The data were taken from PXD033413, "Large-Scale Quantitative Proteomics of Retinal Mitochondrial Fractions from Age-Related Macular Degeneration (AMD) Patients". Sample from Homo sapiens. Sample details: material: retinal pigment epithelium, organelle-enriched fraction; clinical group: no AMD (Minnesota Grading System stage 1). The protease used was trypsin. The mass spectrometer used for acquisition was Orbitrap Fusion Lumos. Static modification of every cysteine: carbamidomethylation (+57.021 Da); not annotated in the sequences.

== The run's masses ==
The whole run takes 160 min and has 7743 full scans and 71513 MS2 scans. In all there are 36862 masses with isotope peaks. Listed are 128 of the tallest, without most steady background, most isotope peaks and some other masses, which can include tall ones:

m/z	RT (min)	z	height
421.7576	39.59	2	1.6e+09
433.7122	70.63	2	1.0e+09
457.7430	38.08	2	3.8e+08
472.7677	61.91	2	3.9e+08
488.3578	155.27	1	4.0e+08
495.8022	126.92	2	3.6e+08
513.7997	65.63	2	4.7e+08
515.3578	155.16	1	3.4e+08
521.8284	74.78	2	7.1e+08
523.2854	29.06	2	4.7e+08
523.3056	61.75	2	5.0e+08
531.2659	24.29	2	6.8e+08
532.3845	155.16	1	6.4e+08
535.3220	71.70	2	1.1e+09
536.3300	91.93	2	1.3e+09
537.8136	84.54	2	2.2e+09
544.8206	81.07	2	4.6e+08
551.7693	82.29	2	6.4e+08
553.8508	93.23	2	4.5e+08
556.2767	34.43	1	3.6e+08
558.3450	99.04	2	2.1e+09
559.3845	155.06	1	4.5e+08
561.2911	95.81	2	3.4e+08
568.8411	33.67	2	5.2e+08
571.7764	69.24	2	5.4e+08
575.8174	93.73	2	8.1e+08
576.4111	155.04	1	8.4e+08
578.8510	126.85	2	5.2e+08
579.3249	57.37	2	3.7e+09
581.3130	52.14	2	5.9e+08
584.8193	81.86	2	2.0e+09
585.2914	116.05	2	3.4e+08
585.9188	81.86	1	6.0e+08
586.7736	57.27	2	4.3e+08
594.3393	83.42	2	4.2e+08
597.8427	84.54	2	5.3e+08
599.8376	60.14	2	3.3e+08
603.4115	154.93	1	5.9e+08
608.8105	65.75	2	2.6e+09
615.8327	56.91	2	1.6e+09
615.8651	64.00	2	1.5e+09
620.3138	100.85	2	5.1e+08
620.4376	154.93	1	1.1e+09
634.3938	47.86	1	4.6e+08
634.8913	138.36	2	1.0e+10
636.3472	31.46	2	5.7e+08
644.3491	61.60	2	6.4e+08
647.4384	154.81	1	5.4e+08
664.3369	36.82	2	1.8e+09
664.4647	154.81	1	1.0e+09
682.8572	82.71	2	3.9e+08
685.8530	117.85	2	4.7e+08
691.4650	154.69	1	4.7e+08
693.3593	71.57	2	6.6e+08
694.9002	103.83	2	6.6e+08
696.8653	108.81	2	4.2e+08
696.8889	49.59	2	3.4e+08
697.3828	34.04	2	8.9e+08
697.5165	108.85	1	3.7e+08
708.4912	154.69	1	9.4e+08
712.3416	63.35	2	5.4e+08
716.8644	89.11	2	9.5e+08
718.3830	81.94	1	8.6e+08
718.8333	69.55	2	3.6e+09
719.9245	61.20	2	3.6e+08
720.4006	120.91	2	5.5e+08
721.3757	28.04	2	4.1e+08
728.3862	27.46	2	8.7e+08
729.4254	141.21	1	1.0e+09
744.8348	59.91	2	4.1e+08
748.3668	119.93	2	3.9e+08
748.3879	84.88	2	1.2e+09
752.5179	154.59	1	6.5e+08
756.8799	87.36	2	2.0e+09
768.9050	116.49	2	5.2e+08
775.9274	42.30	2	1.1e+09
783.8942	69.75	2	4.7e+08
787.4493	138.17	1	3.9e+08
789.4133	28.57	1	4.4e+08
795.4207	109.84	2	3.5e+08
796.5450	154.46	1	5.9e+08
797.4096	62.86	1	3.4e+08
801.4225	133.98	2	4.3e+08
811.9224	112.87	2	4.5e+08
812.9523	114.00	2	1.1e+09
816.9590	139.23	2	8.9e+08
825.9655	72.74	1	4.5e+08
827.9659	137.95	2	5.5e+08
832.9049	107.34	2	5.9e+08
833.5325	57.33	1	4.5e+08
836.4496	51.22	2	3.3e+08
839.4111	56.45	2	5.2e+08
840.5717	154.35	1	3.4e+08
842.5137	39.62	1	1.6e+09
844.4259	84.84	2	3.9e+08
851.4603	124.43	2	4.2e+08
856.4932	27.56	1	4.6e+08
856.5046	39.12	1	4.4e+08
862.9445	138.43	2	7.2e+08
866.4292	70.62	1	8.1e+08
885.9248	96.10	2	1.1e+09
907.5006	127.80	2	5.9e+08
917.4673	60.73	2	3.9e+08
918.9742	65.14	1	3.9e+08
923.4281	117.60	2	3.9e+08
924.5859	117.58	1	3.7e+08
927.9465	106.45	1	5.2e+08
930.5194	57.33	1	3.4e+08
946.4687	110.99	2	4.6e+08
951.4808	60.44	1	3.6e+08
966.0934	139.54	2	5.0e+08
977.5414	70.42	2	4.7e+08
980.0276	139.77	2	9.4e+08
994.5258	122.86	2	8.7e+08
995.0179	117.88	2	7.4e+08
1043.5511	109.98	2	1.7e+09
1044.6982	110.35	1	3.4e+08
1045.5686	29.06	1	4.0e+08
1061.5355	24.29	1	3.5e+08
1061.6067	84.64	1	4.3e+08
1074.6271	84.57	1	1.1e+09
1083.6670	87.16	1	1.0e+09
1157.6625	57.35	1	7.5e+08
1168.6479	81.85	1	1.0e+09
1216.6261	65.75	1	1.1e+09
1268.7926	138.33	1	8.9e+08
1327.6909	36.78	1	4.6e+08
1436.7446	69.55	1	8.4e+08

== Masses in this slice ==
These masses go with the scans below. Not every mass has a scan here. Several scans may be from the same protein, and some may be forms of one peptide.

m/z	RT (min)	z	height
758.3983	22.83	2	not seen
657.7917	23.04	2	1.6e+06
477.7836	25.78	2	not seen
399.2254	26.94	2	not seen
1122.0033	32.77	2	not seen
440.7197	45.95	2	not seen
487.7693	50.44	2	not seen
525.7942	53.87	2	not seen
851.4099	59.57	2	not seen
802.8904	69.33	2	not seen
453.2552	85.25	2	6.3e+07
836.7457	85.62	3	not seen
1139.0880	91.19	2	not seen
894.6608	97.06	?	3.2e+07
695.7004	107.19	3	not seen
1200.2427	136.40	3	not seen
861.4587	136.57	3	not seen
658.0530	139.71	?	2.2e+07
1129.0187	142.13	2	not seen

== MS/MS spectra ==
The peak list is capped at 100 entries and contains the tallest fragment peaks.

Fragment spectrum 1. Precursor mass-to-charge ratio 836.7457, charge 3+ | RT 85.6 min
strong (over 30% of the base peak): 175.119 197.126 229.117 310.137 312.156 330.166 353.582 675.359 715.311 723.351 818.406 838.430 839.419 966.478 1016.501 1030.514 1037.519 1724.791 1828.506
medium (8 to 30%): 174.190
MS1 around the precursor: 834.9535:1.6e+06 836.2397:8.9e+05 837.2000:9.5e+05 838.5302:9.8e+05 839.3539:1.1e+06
Interpreted peaks: no ion series assigned
Call: no confident match

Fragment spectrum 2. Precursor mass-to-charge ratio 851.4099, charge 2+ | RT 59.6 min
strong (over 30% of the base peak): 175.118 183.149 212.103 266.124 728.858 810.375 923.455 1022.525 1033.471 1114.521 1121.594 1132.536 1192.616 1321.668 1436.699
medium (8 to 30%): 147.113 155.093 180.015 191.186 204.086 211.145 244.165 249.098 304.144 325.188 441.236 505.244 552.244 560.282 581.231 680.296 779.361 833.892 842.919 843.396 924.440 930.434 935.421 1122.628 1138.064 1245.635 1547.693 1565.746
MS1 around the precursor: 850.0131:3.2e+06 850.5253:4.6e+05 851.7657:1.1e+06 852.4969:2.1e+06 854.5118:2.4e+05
Interpreted peaks:
  175.118 y1 +R
  560.282 y5
  810.375 y7 +SY
  923.455 y8 +L
  1022.525 y9 +V
  1121.594 y10 +V
  1192.616 y11 +A
  1321.668 y12 +E
  1436.699 y13 +D
  266.124 b2 +HQ
  581.231 b5 +DEA
  680.296 b6 +V
  779.361 b7 +V
  249.098 b2-NH3
Call: HQDEAVVLSYVNGDR [near certain]

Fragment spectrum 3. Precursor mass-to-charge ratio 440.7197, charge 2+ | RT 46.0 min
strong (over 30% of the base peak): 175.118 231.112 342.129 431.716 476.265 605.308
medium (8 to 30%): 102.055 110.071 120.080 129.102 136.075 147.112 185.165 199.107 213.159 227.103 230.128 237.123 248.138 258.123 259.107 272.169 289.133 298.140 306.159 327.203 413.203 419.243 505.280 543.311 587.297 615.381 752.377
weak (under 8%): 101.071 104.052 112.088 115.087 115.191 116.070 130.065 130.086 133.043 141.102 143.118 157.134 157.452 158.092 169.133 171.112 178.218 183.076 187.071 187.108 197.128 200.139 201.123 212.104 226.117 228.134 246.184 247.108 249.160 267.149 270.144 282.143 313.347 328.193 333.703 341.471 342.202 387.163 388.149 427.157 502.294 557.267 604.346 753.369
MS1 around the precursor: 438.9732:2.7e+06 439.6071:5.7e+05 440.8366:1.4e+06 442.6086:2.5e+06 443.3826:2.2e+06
Interpreted peaks:
  175.118 y1 +R
  306.159 y2 +M
  419.243 y3 +L
  476.265 y4 +G
  605.308 y5 +E
  752.377 y6 +F
  158.092 y1-NH3
  289.133 y2-NH3
  587.297 y5-H2O
  258.123 b2-H2O
  259.107 b2-NH3
  387.163 b3-H2O
  388.149 b3-NH3
  557.267 b5-H2O
  101.071 a1
  248.138 a2
  431.716 parent-H2O^2+
  102.055 imm. E
  104.052 imm. M
  112.088 imm. R-NH3
  120.080 imm. F
Call: QFEGLMR [near certain]

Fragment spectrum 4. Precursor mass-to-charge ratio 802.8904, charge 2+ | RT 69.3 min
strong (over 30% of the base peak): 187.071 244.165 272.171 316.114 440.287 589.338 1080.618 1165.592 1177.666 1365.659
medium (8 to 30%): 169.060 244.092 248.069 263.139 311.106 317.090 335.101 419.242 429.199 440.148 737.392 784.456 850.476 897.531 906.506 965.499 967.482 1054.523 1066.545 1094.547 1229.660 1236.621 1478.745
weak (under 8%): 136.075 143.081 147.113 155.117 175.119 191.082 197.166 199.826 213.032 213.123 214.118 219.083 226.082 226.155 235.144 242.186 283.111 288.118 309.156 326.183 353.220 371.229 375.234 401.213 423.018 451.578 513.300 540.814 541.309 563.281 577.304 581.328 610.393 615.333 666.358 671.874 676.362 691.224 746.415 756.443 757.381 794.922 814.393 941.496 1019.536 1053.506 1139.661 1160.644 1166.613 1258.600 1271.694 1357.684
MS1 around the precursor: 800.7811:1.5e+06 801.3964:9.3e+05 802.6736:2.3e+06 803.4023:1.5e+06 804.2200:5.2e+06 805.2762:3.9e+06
Interpreted peaks:
  147.113 y1 +K
  244.165 y2 +P
  440.287 y4 +PV
  610.393 y6 +GI
  784.456 y8 +SS
  897.531 y9 +L
  513.300 y10^2+ +Q
  248.069 b2 +SC
  335.101 b3 +S
  226.155 y2-H2O
  317.090 b3-H2O
  691.224 b6-NH3
Call: SCSMNQLSSGIPVPK [near certain]

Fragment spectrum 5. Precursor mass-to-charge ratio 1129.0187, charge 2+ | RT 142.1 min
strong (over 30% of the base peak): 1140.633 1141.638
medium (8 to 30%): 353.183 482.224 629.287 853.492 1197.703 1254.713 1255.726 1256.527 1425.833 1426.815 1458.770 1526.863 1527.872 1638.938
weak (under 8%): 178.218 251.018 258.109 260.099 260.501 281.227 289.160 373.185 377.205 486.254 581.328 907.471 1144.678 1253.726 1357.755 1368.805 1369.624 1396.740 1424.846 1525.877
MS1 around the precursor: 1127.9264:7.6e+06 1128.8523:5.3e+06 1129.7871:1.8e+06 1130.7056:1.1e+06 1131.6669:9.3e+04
Interpreted peaks:
  377.205 y3 +TEK
  1256.527 y10
  1369.624 y11 +I
  353.183 b3 +[Gln->pyro-Glu]-QLQ
  482.224 b4 +E
  629.287 b5 +F
Call: [Gln->pyro-Glu]-QLQEFSTAIEEYNCALTEK [very likely]

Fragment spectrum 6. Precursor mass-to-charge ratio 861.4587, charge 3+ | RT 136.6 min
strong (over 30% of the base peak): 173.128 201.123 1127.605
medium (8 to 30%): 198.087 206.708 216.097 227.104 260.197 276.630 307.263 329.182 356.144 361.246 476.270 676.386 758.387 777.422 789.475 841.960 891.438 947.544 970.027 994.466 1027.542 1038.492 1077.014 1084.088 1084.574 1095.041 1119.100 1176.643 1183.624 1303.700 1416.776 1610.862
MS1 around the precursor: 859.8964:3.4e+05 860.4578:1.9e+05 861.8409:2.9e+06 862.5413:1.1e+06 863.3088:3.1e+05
Interpreted peaks:
  260.197 y2 +LK
  361.246 y3 +T
  476.270 y4 +D
  676.386 y6 +TV
  789.475 y7 +L
  947.544 y9 +SA
  1303.700 y12 +QDL
  1416.776 y13 +L
  777.422 y14^2+ +H
  1610.862 y15 +G
  970.027 y18^2+ +SQI
  1027.542 y19^2+ +D
  1084.088 y20^2+ +L
  1127.605 y21^2+ +S
  201.123 b2 +SL
  329.182 b3 +Q
  1119.100 y21-NH3^2+
  173.128 a2
  198.087 QS-H2O internal
  216.097 QS internal
Call: SLQSLDSQIGHLQDLSALTVDTLK [near certain]

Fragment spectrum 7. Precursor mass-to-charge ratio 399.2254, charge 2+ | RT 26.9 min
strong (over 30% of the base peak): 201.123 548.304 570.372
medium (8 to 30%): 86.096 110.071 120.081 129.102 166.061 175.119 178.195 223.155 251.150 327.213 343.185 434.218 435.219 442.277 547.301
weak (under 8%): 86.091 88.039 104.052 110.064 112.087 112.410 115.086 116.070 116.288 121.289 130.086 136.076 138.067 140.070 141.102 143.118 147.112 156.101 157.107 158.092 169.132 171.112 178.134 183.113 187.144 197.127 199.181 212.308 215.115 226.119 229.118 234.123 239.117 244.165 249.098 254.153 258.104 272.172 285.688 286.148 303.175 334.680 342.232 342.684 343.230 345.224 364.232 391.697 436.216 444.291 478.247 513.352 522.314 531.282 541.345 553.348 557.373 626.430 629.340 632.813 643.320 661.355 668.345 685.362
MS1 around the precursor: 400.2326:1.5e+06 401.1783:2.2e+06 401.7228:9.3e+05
Interpreted peaks:
  175.119 y1 +R
  303.175 y3 +AG
  434.218 y4 +M
  547.301 y5 +I
  342.684 y6^2+ +H
  251.150 b2 +LH
  364.232 b3 +I
  157.107 y1-H2O
  158.092 y1-NH3
  215.115 y2-NH3
  286.148 y3-NH3
  548.304 b5-H2O
  223.155 a2
  86.096 imm. L/I
  104.052 imm. M
  110.071 imm. H
  112.087 imm. R-NH3
Call: LHIMAGR [very likely]; IHLMAGR [long shot]
The sequence fits with Ile and with Leu.

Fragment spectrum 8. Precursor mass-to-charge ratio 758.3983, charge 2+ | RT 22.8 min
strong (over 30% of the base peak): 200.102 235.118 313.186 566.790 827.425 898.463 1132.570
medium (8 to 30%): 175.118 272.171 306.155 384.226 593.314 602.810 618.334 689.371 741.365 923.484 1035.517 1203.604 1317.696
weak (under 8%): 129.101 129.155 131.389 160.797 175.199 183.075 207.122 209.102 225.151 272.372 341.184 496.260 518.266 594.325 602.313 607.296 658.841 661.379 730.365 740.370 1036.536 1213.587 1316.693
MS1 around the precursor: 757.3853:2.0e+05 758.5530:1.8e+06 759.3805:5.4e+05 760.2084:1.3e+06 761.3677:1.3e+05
Interpreted peaks:
  175.118 y1 +R
  272.171 y2 +P
  496.260 y4 +SH
  593.314 y5 +P
  730.365 y6 +H
  827.425 y7 +P
  898.463 y8 +A
  1035.517 y9 +H
  518.266 y9^2+
  1132.570 y10 +P
  566.790 y10^2+
  1203.604 y11 +A
  602.313 y11^2+
  1316.693 y12 +L
  200.102 b2 +AQ
  313.186 b3 +L
  384.226 b4 +A
  618.334 b6 +PH
  689.371 b7 +A
  923.484 b9 +PH
  183.075 b2-NH3
  661.379 a7
  207.122 PH-CO internal
  209.102 HA internal
  235.118 PH internal
  306.155 APH internal
  1317.696 y12 isotope
Call: AQLAPHAPHPSHPR [near certain]

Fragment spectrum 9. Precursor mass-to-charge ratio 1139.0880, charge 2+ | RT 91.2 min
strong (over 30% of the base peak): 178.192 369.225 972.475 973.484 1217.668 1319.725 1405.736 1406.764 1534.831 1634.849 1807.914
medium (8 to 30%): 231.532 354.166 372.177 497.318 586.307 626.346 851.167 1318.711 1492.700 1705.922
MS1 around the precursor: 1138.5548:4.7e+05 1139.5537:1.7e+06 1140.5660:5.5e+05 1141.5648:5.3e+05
Interpreted peaks:
  369.225 y3 +PPR
  497.318 y4 +K
  1217.668 y10
  1318.711 y11 +T
  1405.736 y12 +S
  1634.849 y14 +TQ
  372.177 b3 +EIE
  354.166 b3-H2O
  1319.725 y11 isotope
Call: EIEVTATQSTPSFLFEKPPR [very likely]

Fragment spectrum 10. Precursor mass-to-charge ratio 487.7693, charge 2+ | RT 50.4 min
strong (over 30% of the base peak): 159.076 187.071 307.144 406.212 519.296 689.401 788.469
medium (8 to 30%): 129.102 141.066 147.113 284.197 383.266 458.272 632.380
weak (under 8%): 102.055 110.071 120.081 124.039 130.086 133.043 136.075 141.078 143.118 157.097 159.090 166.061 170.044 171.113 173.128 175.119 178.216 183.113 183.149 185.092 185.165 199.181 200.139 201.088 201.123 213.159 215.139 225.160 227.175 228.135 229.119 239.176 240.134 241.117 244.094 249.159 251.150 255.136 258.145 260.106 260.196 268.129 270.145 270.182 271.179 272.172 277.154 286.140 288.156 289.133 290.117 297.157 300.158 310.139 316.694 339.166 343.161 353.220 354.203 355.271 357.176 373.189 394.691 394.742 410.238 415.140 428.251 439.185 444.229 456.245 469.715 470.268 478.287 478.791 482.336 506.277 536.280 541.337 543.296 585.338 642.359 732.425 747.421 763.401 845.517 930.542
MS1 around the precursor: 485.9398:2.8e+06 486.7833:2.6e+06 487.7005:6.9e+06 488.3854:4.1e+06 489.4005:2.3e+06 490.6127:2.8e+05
Interpreted peaks:
  147.113 y1 +K
  307.144 y2 +C
  406.212 y3 +V
  519.296 y4 +L
  632.380 y5 +L
  316.694 y5^2+
  689.401 y6 +G
  788.469 y7 +V
  394.742 y7^2+
  187.071 b2 +GE
  286.140 b3 +V
  343.161 b4 +G
  456.245 b5 +L
  129.102 y1-H2O
  130.086 y1-NH3
  289.133 y2-H2O
  290.117 y2-NH3
  268.129 b3-H2O
  159.076 a2
  258.145 a3
  428.251 a5
  143.118 GL-CO internal
  157.097 VG internal
  171.113 GL internal
  185.165 LV-CO internal
  199.181 LL-CO internal
  201.123 EV-CO internal
  213.159 LV internal
  227.175 LL internal
  229.119 EV internal
  260.106 VC internal
  270.182 VGL internal
  284.197 GLL internal
  373.189 LVC internal
  383.266 VGLL internal
  102.055 imm. E
  133.043 imm. C(cam)
Call: GEVGLLVCK [near certain]

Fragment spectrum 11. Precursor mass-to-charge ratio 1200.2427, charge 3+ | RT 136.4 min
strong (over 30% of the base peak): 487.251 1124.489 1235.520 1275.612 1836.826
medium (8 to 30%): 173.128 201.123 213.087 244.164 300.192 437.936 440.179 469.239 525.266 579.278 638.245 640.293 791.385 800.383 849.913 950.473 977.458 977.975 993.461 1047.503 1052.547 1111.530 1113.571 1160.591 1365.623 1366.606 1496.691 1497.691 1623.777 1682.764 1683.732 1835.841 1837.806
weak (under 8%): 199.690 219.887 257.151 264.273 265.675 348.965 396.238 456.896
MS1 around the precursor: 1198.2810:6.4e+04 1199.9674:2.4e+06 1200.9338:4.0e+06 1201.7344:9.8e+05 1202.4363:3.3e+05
Interpreted peaks:
  487.251 y4
  1124.489 y9
  1365.623 y11 +LQ
  1496.691 y12 +M
  1682.764 y14 +SV
  579.278 b4
  1047.503 b9
  1160.591 b10 +I
  1275.612 b11 +D
  469.239 y4-H2O
  1235.520 y10-NH3
  800.383 b15-H2O^2+
  849.913 b16-H2O^2+
  950.473 b18-NH3^2+
  173.128 TV-CO internal
  201.123 TV internal
  213.087 DP internal
  300.192 VTV internal
  638.245 PFDYD internal
  1497.691 y12 isotope
Call: YCVRPNSGIIDPGSTVTVSVMLQPFDYDPNEK [very likely]

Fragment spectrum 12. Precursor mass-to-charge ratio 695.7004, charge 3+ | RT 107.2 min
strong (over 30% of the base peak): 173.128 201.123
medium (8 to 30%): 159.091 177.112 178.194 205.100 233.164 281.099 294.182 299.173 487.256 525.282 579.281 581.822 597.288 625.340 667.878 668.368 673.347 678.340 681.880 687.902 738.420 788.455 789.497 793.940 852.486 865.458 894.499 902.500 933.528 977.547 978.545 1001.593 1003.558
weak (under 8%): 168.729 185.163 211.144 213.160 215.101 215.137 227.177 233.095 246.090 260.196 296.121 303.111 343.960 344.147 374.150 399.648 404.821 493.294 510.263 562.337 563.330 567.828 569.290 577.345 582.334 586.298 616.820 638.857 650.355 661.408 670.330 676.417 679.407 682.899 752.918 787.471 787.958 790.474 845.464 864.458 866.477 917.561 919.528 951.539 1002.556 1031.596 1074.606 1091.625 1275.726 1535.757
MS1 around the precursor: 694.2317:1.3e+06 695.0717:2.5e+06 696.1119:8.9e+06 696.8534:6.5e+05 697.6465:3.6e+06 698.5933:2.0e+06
Interpreted peaks:
  281.099 y2 +MM
  586.298 y10^2+
  650.355 y11^2+ +K
  201.123 b2 +TV
  625.340 b12^2+
  681.880 b13^2+ +I
  738.420 b14^2+ +I
  787.958 b15^2+ +V
  852.486 b16^2+ +E
  670.330 b7-NH3
  616.820 b12-NH3^2+
  894.499 b17-NH3^2+
  173.128 a2
  303.111 MNG internal
  374.150 MNGA internal
  562.337 PTHII internal
  661.408 PTHIIV internal
Call: TVMNGALVKPTHIIVETMM [near certain]

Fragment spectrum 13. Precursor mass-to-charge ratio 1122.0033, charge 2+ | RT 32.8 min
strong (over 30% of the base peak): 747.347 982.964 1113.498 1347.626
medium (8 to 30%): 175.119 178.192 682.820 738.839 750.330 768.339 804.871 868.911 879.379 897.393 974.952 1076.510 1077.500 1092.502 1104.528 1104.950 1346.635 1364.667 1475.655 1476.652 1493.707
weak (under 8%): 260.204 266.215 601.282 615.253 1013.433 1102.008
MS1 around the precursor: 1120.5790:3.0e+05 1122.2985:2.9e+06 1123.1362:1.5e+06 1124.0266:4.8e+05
Interpreted peaks:
  175.119 y1 +R
  768.339 y6
  897.393 y7 +E
  682.820 y11^2+
  1493.707 y12 +E
  747.347 y12^2+
  804.871 y13^2+ +D
  868.911 y14^2+ +K
  982.964 y16^2+ +VE
  750.330 b6
  879.379 b7 +E
  1346.635 b11
  1475.655 b12 +E
  1347.626 y11-NH3
  1476.652 y12-NH3
  738.839 y12-NH3^2+
  1113.498 parent-NH3^2+
Call: YDVEKDEPVRDENGYCVR [very likely]

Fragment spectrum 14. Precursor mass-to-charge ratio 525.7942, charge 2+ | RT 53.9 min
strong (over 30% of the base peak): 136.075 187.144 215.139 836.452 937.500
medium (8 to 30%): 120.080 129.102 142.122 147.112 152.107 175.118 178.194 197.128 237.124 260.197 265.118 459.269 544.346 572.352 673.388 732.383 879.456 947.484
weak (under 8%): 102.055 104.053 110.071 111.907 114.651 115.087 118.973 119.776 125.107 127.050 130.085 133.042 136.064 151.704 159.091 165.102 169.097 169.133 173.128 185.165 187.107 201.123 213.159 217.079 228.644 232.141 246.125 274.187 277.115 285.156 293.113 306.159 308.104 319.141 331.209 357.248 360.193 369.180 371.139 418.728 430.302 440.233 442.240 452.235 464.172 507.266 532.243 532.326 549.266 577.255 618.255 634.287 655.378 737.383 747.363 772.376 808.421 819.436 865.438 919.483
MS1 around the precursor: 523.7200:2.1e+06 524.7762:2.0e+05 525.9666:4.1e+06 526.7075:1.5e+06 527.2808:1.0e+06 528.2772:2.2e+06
Interpreted peaks:
  147.112 y1 +K
  260.197 y2 +L
  430.302 y4 +GL
  544.346 y5 +N
  673.388 y6 +E
  836.452 y7 +Y
  418.728 y7^2+
  937.500 y8 +T
  215.139 b2 +LT
  129.102 y1-H2O
  130.085 y1-NH3
  655.378 y6-H2O
  919.483 y8-H2O
  197.128 b2-H2O
  360.193 b3-H2O
  187.144 a2
  237.124 TY-CO internal
  265.118 TY internal
  285.156 NGL internal
  293.113 YE internal
  102.055 imm. E
  136.075 imm. Y
Call: LTYENGLLK [near certain]

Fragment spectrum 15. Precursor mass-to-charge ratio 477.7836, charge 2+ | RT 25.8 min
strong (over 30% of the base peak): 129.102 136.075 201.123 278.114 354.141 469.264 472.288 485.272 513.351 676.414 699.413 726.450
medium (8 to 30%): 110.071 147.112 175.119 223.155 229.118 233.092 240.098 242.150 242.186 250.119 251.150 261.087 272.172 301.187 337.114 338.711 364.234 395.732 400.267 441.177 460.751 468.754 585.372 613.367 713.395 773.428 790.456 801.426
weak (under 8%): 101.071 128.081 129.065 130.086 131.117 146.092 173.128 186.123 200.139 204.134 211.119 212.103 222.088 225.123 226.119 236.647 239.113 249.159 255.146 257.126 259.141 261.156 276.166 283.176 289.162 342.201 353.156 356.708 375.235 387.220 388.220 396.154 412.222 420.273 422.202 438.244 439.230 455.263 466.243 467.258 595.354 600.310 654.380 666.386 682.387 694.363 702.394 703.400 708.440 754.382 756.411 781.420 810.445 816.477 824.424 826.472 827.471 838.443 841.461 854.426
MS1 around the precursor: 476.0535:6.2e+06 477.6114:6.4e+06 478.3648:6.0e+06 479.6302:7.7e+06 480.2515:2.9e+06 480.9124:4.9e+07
Interpreted peaks:
  147.112 y1 +K
  204.134 y2 +G
  301.187 y3 +P
  388.220 y4 +S
  485.272 y5 +P
  613.367 y6 +K
  726.450 y7 +L
  420.273 y8^2+ +I
  229.118 b2 +DI
  342.201 b3 +L
  654.380 b6 +KPS
  129.102 y1-H2O
  130.086 y1-NH3
  186.123 y2-H2O
  283.176 y3-H2O
  467.258 y5-H2O
  595.354 y6-H2O
  708.440 y7-H2O
  201.123 a2
Call: DILKPSPGK [near certain]
Another precursor seems to contribute: YNYLKPR (2+), giving y1 175.119, y2 272.172, b2 278.114, y3 400.267, b3 441.177, y4 513.351, y5 676.414, y6 790.456

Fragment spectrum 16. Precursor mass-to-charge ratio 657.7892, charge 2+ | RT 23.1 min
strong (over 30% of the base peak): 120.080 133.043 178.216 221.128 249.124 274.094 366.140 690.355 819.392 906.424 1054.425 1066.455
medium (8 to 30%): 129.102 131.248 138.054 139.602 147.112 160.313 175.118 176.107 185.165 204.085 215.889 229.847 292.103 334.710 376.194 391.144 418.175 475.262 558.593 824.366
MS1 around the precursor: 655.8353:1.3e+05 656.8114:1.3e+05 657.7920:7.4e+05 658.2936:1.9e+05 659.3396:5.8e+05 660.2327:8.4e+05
Interpreted peaks:
  175.118 y1 +R
  376.194 y3 +NS
  475.262 y4 +V
  690.355 y6 +SQ
  819.392 y7 +E
  906.424 y8 +S
  1066.455 y9 +C
  249.124 b2 +FT
  391.144 b3-H2O
  221.128 a2
  120.080 imm. F
  133.043 imm. C(cam)
Call: FTCSESQVNSR [near certain]

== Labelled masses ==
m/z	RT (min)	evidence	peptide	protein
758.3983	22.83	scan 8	AQLAPHAPHPSHPR	STIM2
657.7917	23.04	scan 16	FTCSESQVNSR	IGF2R
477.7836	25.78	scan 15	DILKPSPGK	SLC6A6
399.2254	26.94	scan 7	LHIMAGR	HPX (or a close relative)
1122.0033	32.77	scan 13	YDVEKDEPVRDENGYCVR	SLC27A2
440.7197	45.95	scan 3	QFEGLMR	TPCN1
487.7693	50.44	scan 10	GEVGLLVCK	SLC27A2
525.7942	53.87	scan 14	LTYENGLLK	IGF2R
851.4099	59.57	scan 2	HQDEAVVLSYVNGDR	IGF2R
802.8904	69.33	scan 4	SCSMNQLSSGIPVPK	STIM2
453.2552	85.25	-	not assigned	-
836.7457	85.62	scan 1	not assigned	-
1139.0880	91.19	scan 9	EIEVTATQSTPSFLFEKPPR	MAP4
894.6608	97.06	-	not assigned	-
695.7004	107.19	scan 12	TVMNGALVKPTHIIVETMM	SLC6A6
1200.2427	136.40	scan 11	YCVRPNSGIIDPGSTVTVSVMLQPFDYDPNEK	VAPA
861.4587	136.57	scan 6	SLQSLDSQIGHLQDLSALTVDTLK	TRPM7
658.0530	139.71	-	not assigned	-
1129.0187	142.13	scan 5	[Gln->pyro-Glu]-QLQEFSTAIEEYNCALTEK	ZW10

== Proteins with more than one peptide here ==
- Scans 2, 14 and 16: 3 peptides of Cation-independent mannose-6-phosphate receptor (IGF2R, P11717). These scans cover residues 1302-1310, 1474-1484 and 1878-1892 of its 2491 residues.
- Scans 4 and 8: 2 peptides of Stromal interaction molecule 2 (STIM2, Q9P246). These scans cover residues 529-542 and 678-692 of its 746 residues.
- Scans 10 and 13: 2 peptides of Long-chain fatty acid transport protein 2 (SLC27A2, O14975). These scans cover residues 399-416 and 420-428 of its 620 residues.
- Scans 12 and 15: 2 peptides of Sodium- and chloride-dependent taurine transporter (SLC6A6, P31641). These scans cover residues 16-24 and 602-620 of its 620 residues.